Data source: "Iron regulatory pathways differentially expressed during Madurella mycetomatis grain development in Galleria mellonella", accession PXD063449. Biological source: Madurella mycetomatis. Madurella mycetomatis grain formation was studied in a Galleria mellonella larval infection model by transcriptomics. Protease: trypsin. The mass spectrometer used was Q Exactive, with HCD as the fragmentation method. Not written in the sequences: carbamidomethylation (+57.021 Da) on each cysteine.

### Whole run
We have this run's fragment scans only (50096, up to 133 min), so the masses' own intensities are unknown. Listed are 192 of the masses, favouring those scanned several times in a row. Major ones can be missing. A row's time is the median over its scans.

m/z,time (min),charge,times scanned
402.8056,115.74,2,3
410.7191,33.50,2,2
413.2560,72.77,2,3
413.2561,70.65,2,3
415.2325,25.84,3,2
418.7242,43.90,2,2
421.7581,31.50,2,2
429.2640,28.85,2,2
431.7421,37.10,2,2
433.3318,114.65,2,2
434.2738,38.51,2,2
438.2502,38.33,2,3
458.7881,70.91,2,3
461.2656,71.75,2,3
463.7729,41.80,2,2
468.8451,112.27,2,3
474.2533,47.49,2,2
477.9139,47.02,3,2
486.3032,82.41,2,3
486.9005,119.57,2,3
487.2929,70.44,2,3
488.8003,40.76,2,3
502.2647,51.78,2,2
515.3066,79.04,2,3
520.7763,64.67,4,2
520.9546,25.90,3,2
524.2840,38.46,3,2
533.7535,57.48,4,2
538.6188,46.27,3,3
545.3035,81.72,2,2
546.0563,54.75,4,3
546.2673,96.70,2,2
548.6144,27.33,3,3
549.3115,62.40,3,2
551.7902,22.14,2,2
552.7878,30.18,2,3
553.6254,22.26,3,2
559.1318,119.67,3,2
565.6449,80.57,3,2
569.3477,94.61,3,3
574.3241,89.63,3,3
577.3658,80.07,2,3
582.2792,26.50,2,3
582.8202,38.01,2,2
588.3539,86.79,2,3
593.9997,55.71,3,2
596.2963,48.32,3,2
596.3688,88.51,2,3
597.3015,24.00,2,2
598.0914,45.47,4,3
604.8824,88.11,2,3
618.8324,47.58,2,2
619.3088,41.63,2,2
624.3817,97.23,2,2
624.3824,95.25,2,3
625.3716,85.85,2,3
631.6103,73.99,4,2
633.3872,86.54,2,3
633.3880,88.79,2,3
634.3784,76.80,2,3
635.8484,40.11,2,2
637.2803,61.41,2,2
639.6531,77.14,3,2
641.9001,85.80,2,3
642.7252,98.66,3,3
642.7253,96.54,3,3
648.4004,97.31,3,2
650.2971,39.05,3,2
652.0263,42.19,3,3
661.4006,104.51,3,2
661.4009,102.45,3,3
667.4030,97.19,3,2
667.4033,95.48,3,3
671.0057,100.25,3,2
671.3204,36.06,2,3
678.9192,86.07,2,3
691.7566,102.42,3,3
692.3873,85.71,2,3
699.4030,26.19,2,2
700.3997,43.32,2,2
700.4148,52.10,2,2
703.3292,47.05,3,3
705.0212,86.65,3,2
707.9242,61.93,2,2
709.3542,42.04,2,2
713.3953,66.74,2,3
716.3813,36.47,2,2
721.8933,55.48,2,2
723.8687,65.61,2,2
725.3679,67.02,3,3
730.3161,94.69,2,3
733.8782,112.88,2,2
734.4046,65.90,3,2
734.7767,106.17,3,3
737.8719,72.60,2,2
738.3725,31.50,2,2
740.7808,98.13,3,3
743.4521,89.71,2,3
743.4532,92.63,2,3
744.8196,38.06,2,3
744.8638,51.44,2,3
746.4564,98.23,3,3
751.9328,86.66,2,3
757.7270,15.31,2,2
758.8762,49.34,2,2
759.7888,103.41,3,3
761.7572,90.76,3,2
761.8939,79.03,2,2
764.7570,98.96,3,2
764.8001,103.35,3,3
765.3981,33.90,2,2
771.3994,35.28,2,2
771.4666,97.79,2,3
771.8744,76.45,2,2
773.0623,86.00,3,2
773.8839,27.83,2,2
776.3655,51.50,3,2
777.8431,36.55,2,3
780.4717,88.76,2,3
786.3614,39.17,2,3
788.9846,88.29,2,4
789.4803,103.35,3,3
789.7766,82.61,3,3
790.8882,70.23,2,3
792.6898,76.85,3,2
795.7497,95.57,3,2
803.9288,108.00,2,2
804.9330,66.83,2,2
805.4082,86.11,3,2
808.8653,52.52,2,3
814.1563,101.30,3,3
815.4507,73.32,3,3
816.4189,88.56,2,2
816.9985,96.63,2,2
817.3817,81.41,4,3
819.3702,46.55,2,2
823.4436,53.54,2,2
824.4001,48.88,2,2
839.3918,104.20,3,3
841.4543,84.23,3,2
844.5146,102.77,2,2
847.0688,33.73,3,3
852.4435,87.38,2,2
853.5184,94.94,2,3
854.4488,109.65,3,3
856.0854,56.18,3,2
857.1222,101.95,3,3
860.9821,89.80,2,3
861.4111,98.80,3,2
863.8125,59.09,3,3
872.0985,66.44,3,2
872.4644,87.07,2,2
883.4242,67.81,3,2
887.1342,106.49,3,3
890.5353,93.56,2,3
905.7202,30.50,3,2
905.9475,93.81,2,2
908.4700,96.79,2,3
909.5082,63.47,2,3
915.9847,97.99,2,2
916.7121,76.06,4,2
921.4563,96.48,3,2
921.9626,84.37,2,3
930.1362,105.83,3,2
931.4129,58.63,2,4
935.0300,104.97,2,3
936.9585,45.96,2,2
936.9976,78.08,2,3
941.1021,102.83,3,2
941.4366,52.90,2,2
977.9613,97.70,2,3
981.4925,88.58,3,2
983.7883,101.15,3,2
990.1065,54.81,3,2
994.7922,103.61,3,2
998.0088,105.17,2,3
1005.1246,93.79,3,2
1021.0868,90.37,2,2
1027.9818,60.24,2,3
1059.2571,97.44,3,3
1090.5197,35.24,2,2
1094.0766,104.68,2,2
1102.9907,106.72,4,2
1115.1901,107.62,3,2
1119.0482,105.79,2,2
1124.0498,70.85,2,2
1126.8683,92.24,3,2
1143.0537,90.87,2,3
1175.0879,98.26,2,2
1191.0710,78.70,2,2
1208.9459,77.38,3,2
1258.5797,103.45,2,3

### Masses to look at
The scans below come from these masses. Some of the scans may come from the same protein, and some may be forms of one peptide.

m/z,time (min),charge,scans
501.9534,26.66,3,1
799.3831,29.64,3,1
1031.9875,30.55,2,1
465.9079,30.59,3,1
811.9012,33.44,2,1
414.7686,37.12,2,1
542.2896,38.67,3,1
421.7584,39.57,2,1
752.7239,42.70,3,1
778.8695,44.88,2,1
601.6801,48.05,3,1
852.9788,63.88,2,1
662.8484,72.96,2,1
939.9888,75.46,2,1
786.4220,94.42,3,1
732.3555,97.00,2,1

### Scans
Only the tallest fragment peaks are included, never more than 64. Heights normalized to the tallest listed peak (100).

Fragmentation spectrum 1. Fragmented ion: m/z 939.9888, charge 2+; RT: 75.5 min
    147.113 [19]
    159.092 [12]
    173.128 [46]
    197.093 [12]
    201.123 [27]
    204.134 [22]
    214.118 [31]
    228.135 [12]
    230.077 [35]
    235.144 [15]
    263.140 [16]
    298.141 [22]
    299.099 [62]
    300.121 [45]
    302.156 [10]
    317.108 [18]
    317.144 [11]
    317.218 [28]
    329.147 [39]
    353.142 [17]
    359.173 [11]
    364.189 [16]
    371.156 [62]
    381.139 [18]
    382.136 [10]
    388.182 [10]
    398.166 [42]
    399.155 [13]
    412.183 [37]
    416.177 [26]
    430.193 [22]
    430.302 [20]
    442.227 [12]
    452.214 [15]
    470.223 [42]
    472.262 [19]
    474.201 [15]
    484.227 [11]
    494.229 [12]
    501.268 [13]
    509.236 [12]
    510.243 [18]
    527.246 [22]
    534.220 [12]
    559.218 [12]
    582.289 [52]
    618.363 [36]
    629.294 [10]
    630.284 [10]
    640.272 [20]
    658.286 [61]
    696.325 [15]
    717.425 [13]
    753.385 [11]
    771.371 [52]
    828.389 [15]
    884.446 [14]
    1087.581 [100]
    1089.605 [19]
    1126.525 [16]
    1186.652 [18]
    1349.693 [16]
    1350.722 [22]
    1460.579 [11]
Top candidate: VNDSIYVPSDAVGMIIGK with an M+1 precursor (prob. 0.99)
Annotated peaks:
1087.581  y11+
371.156  internal PSDA
299.099  internal NDS-H2O
300.121  internal PSD
470.223  internal PSDAV
398.166  b4-H2O+
329.147  b3+
618.363  y6+
214.118  b2+
317.218  y3+
416.177  b4+
430.193  internal NDSI
527.246  internal PSDAVG
204.134  y2+
430.302  y4+
147.113  y1+
1186.652  y12+
317.108  internal NDS
364.189  internal SIY
399.155  b4-NH3+
197.093  b2-NH3+
228.135  internal AVG
359.173  internal AVGM
388.182  a4+

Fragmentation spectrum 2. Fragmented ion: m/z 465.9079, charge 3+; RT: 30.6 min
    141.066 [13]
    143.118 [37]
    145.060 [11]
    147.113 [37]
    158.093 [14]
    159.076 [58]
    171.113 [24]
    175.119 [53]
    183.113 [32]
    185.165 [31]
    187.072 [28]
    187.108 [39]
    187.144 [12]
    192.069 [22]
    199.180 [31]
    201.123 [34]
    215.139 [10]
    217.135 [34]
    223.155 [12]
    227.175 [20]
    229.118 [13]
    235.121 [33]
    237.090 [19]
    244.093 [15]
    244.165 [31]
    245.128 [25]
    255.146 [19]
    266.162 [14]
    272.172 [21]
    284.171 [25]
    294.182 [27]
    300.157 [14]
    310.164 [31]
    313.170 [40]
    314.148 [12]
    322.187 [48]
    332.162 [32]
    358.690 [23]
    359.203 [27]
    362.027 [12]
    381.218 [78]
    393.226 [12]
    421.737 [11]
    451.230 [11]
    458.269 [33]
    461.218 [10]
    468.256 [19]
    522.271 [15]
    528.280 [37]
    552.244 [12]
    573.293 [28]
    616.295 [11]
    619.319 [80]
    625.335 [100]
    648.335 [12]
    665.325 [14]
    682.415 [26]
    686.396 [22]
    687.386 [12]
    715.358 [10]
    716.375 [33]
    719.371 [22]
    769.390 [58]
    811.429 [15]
Top candidate: DAGLEVETISPHK (prob. 0.99)
Annotated peaks:
381.218  y3+
159.076  a2+
147.113  y1+
187.072  b2+
284.171  y2+
468.256  y4+
244.093  b3+
811.429  y7+
266.162  y2-H2O+
451.230  y4-NH3+
616.295  b12-H2O++

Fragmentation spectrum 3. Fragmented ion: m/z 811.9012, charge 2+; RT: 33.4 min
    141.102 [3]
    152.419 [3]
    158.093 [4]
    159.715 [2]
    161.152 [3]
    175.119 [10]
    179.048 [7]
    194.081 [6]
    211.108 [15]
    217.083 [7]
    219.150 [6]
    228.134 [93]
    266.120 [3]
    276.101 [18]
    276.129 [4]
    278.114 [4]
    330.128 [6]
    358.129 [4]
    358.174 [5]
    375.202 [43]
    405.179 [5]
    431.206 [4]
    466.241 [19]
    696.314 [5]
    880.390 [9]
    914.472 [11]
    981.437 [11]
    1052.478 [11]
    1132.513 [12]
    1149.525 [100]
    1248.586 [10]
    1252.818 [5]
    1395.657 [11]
Top candidate: VQFVPATGQNDQYR (prob. 0.99)
Annotated peaks:
1149.525  y10+
228.134  b2+
375.202  b3+
466.241  y3+
211.108  b2-NH3+
1052.478  y9+
981.437  y8+
1395.657  y12+
1248.586  y11+
175.119  y1+
880.390  y7+
358.174  b3-NH3+
158.093  y1-NH3+

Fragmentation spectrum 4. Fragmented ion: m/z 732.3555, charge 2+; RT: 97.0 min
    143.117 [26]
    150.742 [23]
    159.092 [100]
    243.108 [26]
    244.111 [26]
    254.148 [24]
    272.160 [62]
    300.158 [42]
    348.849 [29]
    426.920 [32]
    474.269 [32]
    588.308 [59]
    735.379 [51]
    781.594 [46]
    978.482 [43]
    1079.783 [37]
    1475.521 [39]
Top candidate: [+42.0106]-SGIWGWFGGGAAQK (prob. 0.90)
Annotated peaks:
159.092  imm. W
272.160  a3+
588.308  y7+
735.379  y8+
978.482  y10+
300.158  b3+
474.269  y5+
244.111  internal WG
243.108  internal GGGA

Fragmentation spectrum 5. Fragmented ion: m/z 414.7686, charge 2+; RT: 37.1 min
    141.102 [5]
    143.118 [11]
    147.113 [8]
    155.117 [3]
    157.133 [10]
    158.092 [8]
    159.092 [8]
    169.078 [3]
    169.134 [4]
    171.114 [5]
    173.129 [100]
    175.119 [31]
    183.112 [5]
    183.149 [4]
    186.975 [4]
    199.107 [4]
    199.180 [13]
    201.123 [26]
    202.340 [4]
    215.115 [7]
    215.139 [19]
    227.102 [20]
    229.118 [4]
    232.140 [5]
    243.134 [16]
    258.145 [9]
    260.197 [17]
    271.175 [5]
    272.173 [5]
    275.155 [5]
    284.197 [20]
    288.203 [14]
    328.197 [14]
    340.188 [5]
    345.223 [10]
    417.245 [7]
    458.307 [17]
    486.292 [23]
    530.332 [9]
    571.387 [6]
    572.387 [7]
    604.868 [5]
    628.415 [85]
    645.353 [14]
Top candidate: TVGLIIGR (prob. 0.99)
Annotated peaks:
173.129  a2+
628.415  y6+
175.119  y1+
201.123  b2+
284.197  internal GLI
458.307  y4+
328.197  y3-NH3+
143.118  internal GL-CO
345.223  y3+
258.145  b3+
158.092  y1-NH3+
215.115  y2-NH3+
571.387  y5+
171.114  internal GL
183.112  b2-H2O+
232.140  y2+

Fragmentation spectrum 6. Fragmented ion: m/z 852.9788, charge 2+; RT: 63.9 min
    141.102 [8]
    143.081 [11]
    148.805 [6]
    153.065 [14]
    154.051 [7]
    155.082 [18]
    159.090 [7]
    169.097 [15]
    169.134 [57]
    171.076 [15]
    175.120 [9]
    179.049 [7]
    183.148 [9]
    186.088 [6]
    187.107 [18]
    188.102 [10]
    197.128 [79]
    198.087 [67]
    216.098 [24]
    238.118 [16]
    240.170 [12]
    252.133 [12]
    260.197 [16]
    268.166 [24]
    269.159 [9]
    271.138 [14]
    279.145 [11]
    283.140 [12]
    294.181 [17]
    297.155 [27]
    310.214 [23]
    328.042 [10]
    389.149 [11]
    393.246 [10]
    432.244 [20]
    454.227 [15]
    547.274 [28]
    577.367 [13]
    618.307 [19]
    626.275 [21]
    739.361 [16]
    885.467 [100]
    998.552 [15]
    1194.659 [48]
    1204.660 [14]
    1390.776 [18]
Top candidate: NTVPVPVLPAVAN[+0.9840]GDIK (prob. 0.99)
Annotated peaks:
885.467  y9+
197.128  internal VP
198.087  b2-H2O+
169.134  internal VP-CO
1194.659  y12+
547.274  y5+
297.155  b3-H2O+
216.098  b2+
268.166  internal PAV
310.214  internal PVL
432.244  y4+
618.307  y6+
1390.776  y14+
294.181  internal PVP
260.197  y2+
998.552  y10+
454.227  internal PAVAN[+0.9840]
169.097  internal PA
577.367  internal PVLPAV
188.102  a2+
141.102  internal PA-CO

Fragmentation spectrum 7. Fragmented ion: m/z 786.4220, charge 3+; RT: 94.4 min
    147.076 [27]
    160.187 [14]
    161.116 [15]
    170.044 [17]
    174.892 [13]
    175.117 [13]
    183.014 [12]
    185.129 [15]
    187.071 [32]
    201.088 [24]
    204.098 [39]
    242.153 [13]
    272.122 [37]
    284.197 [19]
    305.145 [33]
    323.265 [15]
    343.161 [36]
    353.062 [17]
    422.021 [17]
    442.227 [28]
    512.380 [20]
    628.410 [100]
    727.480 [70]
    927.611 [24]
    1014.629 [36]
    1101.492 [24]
Top candidate: GKDDNVETIEIESSLVGLIIGR (prob. 0.90)
Annotated peaks:
628.410  y6+
727.480  y7+
343.161  internal NVE
1014.629  y10+
927.611  y9+
1101.492  b10+
284.197  internal GLI
175.117  y1+

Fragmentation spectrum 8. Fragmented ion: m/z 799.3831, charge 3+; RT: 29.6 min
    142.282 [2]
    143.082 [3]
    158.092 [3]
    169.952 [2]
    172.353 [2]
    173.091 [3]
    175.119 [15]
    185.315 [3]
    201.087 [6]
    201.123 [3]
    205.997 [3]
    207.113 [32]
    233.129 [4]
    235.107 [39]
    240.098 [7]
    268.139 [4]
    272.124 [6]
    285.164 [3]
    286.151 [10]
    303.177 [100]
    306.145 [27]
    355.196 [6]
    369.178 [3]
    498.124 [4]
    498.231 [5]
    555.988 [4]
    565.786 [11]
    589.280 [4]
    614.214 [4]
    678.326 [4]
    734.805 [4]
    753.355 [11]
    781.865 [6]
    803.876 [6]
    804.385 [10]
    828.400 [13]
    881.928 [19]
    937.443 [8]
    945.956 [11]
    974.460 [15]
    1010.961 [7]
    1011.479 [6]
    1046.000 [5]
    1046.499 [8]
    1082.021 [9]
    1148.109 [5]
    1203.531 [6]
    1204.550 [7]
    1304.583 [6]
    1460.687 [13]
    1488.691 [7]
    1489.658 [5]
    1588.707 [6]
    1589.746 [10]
Top candidate: AYAAEQGVTPYDRPAGAYPDQR (prob. 0.99)
Annotated peaks:
303.177  y2+
235.107  b2+
207.113  a2+
306.145  b3+
881.928  y16++
175.119  y1+
974.460  y9+
753.355  y13++
565.786  y10++
945.956  y17++
1589.746  y14-NH3+
286.151  y2-NH3+
937.443  y17-NH3++
1046.499  y19++ isotope
1488.691  y13-NH3+
201.087  internal AE
272.124  internal AAE
355.196  internal GVTP
803.876  y14++
1046.000  y19++
498.231  y4-NH3+
678.326  y5+
201.123  internal VT
143.082  internal AA
173.091  internal AE-CO
158.092  y1-NH3+

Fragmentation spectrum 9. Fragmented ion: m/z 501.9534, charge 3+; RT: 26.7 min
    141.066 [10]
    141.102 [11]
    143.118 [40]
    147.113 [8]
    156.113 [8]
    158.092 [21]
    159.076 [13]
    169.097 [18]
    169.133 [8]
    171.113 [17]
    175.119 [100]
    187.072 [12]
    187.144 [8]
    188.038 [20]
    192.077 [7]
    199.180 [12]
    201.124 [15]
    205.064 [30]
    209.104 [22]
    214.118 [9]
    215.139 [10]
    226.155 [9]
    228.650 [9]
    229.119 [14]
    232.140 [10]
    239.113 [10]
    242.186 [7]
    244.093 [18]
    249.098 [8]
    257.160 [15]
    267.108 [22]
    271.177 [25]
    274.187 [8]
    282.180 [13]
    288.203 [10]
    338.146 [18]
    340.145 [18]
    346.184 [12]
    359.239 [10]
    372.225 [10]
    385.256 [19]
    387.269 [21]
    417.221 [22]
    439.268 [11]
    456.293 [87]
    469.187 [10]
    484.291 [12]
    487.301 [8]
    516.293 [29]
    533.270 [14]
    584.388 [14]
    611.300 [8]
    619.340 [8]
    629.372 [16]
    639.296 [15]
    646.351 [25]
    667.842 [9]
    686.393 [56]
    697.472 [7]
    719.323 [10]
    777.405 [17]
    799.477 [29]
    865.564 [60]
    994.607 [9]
Top candidate: GLMAHEPALKPALR (prob. 0.99)
Annotated peaks:
175.119  y1+
456.293  y4+
865.564  y8+
143.118  a2+
271.177  y2-NH3+
158.092  y1-NH3+
340.145  internal MAH
338.146  internal AHE
171.113  b2+
639.296  b6+
584.388  y5+
282.180  internal PAL
439.268  y4-NH3+
288.203  y2+
469.187  internal MAHE
359.239  y3+
994.607  y9+
228.650  y4++
611.300  a6+
697.472  y6+
Probably mixed in: GM[+15.9949]IGIVAGGGR/2 at m/z 502.27, with b2+ 205.064, y2+ 232.140, y4+ 346.184, y5+ 417.221, y6+ 516.293, y7+ 629.372, y8+ 686.393, y9+ 799.477

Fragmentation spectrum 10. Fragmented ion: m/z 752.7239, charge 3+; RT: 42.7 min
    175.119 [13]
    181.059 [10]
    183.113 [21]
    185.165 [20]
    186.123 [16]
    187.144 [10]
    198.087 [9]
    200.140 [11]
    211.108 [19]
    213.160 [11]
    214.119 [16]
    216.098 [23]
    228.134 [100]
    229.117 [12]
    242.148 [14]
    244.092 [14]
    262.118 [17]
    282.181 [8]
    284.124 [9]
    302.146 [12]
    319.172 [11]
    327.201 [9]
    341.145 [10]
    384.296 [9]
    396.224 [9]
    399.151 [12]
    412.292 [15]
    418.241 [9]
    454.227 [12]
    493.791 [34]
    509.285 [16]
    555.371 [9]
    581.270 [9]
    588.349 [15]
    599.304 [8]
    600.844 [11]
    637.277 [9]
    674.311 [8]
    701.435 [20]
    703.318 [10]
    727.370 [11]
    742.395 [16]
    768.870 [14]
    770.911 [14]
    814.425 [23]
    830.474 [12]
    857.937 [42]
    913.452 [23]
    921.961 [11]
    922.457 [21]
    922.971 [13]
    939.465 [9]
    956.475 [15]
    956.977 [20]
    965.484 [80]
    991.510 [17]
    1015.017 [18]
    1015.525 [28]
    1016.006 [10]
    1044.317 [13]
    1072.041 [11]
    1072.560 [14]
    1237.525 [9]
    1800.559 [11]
Top candidate: INVSQSSGPGEVDREIGLVGSR (prob. 0.99)
Annotated peaks:
228.134  b2+
965.484  y19++
857.937  y17++
493.791  y9++
1015.525  y20++ isotope
814.425  y16++
913.452  y18-NH3++
216.098  internal SQ
922.457  y18++ isotope
185.165  internal LV-CO
701.435  y7+
956.977  y19-NH3++
211.108  b2-NH3+
1015.017  y20++
742.395  y14++
214.119  internal NV
186.123  internal NV-CO
956.475  y19-H2O++
588.349  y6+
770.911  y15++
175.119  y1+
302.146  y3-NH3+
229.117  internal EV
830.474  y8+
213.160  internal LV
921.961  y18++
200.140  a2+
319.172  y3+
600.844  y11++
1072.041  y21++
341.145  internal GPGE
396.224  b4-H2O+
327.201  b3+
284.124  internal PGE
198.087  internal SQ-H2O
418.241  y4+

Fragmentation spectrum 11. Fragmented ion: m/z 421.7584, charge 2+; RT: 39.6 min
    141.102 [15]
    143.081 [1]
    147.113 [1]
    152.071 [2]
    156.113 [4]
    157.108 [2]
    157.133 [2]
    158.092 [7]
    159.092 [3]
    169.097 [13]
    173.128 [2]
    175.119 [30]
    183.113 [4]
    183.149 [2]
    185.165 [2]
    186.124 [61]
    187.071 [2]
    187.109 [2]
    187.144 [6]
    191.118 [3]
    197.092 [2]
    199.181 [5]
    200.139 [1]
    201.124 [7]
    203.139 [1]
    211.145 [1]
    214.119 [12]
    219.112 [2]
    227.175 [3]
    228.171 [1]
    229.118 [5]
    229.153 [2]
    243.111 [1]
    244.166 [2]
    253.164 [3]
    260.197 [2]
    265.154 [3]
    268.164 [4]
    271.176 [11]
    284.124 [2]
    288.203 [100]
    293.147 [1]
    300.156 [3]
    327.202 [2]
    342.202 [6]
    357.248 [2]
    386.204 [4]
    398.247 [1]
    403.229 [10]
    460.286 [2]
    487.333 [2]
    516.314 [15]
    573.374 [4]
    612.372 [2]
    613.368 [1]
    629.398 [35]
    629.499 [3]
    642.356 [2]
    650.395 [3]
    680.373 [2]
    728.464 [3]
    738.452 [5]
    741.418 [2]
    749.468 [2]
Top candidate: NVIIDLR (prob. 0.99)
Annotated peaks:
288.203  y2+
186.124  a2+
629.398  y5+
175.119  y1+
516.314  y4+
214.119  b2+
271.176  y2-NH3+
403.229  y3+
158.092  y1-NH3+
201.124  internal ID-CO
342.202  internal IID
229.118  internal ID
199.181  internal II-CO
386.204  y3-NH3+
227.175  internal II
728.464  y6+
612.372  y5-NH3+
197.092  b2-NH3+
157.108  y1-H2O+
327.202  b3+

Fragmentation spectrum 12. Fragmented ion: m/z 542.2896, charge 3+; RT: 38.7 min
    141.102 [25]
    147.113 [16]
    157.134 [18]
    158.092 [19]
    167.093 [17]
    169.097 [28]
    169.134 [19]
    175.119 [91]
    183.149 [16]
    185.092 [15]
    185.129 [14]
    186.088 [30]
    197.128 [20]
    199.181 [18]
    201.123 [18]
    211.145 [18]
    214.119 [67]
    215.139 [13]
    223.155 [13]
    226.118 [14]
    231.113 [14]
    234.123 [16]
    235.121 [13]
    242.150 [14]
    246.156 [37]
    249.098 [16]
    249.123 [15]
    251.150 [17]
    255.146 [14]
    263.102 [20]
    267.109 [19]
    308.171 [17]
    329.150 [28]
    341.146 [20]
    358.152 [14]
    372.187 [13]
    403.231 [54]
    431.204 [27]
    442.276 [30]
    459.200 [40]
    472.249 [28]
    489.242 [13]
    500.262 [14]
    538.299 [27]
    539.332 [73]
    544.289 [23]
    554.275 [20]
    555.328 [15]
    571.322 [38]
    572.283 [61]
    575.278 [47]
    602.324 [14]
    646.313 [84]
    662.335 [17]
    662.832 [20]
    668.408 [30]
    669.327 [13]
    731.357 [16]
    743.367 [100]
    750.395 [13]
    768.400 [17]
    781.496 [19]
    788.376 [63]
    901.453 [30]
Top candidate: TYGHLPVIPAGDVER with an M+1 precursor (prob. 0.99)
Annotated peaks:
743.367  y7+
175.119  y1+
646.313  y6+
572.283  b5+
403.231  y3+
575.278  y5+
459.200  b4+
431.204  a4+
544.289  a5+
341.146  internal PAGD
554.275  b5-H2O+
158.092  y1-NH3+
308.171  internal GHL
768.400  b7+
226.118  internal PAG
358.152  internal YGH
750.395  b7-H2O+
669.327  b6+
372.187  y7++

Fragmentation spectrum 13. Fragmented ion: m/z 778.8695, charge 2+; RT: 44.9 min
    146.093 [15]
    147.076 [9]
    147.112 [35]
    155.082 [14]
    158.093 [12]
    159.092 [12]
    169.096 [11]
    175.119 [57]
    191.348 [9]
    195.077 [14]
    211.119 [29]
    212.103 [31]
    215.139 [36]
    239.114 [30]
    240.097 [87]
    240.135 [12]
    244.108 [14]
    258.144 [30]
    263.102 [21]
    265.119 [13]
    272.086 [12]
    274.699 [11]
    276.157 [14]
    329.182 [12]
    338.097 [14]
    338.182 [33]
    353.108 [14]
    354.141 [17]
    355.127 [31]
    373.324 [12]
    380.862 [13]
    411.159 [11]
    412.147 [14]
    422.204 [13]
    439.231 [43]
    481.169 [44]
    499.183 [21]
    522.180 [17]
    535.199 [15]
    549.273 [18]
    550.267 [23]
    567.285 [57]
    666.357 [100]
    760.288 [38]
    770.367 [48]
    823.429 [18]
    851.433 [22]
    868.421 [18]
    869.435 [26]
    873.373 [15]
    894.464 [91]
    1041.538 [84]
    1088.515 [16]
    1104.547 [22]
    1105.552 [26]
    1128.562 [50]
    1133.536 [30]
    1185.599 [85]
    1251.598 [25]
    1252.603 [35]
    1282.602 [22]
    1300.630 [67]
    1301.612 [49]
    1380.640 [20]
Top candidate: QQDGSFDIVQTYR (prob. 0.99)
Annotated peaks:
666.357  y5+
894.464  y7+
240.097  b2-NH3+
1185.599  y10+
1041.538  y8+
1300.630  y11+
175.119  y1+
567.285  y4+
1128.562  y9+
770.367  precursor-NH3++
439.231  y3+
760.288  b7-H2O+
338.182  y2+
355.127  b3-NH3+
239.114  b2-H2O+
550.267  y4-NH3+
1282.602  y11-H2O+
499.183  b5-NH3+
263.102  internal FD
549.273  y4-H2O+
354.141  b3-H2O+
873.373  b8-H2O+
412.147  b4-NH3+
422.204  y3-NH3+
265.119  internal TY
158.093  y1-NH3+
329.182  internal VQT
411.159  b4-H2O+

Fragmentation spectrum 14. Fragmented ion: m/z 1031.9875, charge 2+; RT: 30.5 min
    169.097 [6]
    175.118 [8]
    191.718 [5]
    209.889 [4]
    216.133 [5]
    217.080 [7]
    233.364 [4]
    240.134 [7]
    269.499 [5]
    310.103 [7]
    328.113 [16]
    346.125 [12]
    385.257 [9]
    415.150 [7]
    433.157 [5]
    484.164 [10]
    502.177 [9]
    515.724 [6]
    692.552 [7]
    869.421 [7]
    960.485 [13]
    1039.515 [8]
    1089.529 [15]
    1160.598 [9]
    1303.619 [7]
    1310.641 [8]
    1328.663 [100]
Top candidate: [+42.0106]-STDSSSKPAAESSAAAGMPIR (prob. 0.90)
Annotated peaks:
1328.663  y14+
328.113  b3-H2O+
1089.529  y11+
960.485  y10+
346.125  b3+
385.257  y3+
502.177  b5-H2O+
175.118  y1+
1310.641  y14-H2O+
415.150  b4-H2O+
240.134  internal PAA
217.080  internal TD
169.097  internal PA
433.157  b4+
216.133  internal SK

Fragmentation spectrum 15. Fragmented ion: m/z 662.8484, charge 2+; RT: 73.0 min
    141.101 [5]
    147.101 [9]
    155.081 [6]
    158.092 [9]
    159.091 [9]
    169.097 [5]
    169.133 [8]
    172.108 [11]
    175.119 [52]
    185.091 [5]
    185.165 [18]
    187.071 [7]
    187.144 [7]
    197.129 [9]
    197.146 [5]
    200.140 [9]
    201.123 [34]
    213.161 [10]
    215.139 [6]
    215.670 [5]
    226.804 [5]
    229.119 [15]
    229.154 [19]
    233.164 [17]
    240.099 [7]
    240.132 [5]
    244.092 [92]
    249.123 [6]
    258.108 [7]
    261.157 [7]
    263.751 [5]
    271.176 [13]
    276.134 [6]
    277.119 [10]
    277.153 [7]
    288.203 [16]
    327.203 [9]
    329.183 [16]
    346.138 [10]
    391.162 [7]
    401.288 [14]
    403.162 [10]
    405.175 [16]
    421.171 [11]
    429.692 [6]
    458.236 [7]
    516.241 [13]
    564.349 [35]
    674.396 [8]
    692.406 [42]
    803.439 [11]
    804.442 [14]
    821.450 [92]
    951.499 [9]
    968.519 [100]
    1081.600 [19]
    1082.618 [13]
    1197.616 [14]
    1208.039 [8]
Top candidate: GADLFEQYLLR (prob. 0.99)
Annotated peaks:
968.519  y7+
821.450  y6+
244.092  b3+
175.119  y1+
692.406  y5+
564.349  y4+
201.123  internal DL-CO
1081.600  y8+
233.164  internal LF-CO
405.175  internal FEQ
288.203  y2+
229.119  internal DL
401.288  y3+
271.176  y2-NH3+
803.439  y6-H2O+
421.171  internal EQY
403.162  internal EQY-H2O
277.119  internal FE
158.092  y1-NH3+
951.499  y7-NH3+
258.108  internal EQ
240.099  internal EQ-H2O
261.157  internal LF
277.153  internal YL
187.071  internal AD
249.123  internal FE-CO

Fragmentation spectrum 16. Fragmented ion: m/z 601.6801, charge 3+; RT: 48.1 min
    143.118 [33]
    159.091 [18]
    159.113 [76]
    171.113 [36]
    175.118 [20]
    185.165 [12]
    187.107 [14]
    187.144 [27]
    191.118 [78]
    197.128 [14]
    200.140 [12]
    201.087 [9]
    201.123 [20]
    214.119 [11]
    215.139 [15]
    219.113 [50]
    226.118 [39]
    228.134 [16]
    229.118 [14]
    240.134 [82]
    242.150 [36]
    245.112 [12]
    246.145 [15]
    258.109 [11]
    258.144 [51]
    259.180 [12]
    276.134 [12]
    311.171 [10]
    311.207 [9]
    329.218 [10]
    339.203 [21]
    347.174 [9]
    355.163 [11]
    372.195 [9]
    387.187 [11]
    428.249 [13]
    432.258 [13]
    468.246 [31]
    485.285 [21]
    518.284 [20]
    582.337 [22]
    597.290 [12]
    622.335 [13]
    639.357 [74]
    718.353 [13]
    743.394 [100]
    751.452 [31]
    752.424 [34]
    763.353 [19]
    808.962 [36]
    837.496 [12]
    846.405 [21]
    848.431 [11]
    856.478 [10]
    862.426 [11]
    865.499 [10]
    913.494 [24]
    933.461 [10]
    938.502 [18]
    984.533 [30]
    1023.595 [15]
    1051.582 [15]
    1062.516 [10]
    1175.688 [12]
Top candidate: SVN[+0.9840]GLRPVNLIGPPAAAR (prob. 0.99)
Annotated peaks:
240.134  internal PAA
159.113  a2+
639.357  y7+
808.962  y16++
751.452  y15++
582.337  y6+
485.285  y5+
175.118  y1+
938.502  b9+
1023.595  a10+
1051.582  b10+
187.107  b2+
622.335  y7-NH3+
1175.688  y12+
214.119  internal AAA
311.171  internal PVN

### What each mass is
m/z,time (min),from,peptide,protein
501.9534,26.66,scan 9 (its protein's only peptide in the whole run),GLMAHEPALKPALR,Small ribosomal subunit protein uS9m (A0A175W5G1) (rests on one peptide)
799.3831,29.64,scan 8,AYAAEQGVTPYDRPAGAYPDQR,Far upstream element-binding protein 2 (A0A175WEF1)
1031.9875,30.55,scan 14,[+42.0106]-STDSSSKPAAESSAAAGMPIR,Translation initiation factor eIF2B subunit alpha (A0A175WD39)
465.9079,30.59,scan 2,DAGLEVETISPHK,Translation initiation factor eIF2B subunit alpha (A0A175WD39)
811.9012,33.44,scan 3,VQFVPATGQNDQYR,Far upstream element-binding protein 2 (A0A175WEF1)
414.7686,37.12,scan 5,TVGLIIGR,Far upstream element-binding protein 2 (A0A175WEF1)
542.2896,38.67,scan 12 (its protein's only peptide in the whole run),TYGHLPVIPAGDVER with an M+1 precursor,Small ribosomal subunit protein uS9m (A0A175W5G1) (rests on one peptide)
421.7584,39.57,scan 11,NVIIDLR,Vacuolar-sorting protein SNF7 (A0A175VYS7)
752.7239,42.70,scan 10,INVSQSSGPGEVDREIGLVGSR,Far upstream element-binding protein 2 (A0A175WEF1)
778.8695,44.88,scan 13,QQDGSFDIVQTYR,Translation initiation factor eIF2B subunit alpha (A0A175WD39)
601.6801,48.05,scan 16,SVN[+0.9840]GLRPVNLIGPPAAAR,Far upstream element-binding protein 2 (A0A175WEF1)
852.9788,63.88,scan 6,NTVPVPVLPAVAN[+0.9840]GDIK,Vacuolar-sorting protein SNF7 (A0A175VYS7)
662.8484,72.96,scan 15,GADLFEQYLLR,Translation initiation factor eIF2B subunit alpha (A0A175WD39)
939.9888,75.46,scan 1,VNDSIYVPSDAVGMIIGK with an M+1 precursor,Far upstream element-binding protein 2 (A0A175WEF1)
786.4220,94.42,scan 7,GKDDNVETIEIESSLVGLIIGR,Far upstream element-binding protein 2 (A0A175WEF1)
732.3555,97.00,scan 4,[+42.0106]-SGIWGWFGGGAAQK,Vacuolar-sorting protein SNF7 (A0A175VYS7)

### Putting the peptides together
- Scans 1, 3, 5, 7, 8, 10 and 16: 7 peptides of Far upstream element-binding protein 2 (MMYC01_201497, A0A175WEF1). These scans cover residues 108-129, 204-225, 241-254, 321-328, 352-369, 410-427 and 443-464 of its 573 residues.
- Scans 2, 13, 14 and 15: 4 peptides of Translation initiation factor eIF2B subunit alpha (MMYC01_202219, A0A175WD39). These scans cover residues 2-22, 34-46, 104-114 and 217-229 of its 364 residues.
- Scans 4, 6 and 11: 3 peptides of Vacuolar-sorting protein SNF7 (MMYC01_206893, A0A175VYS7). These scans cover residues 2-15, 22-28 and 179-195 of its 219 residues.
- Scans 9 and 12: 2 peptides of Small ribosomal subunit protein uS9m (MMYC01_204765, A0A175W5G1). These scans cover residues 105-119 and 272-285 of its 316 residues.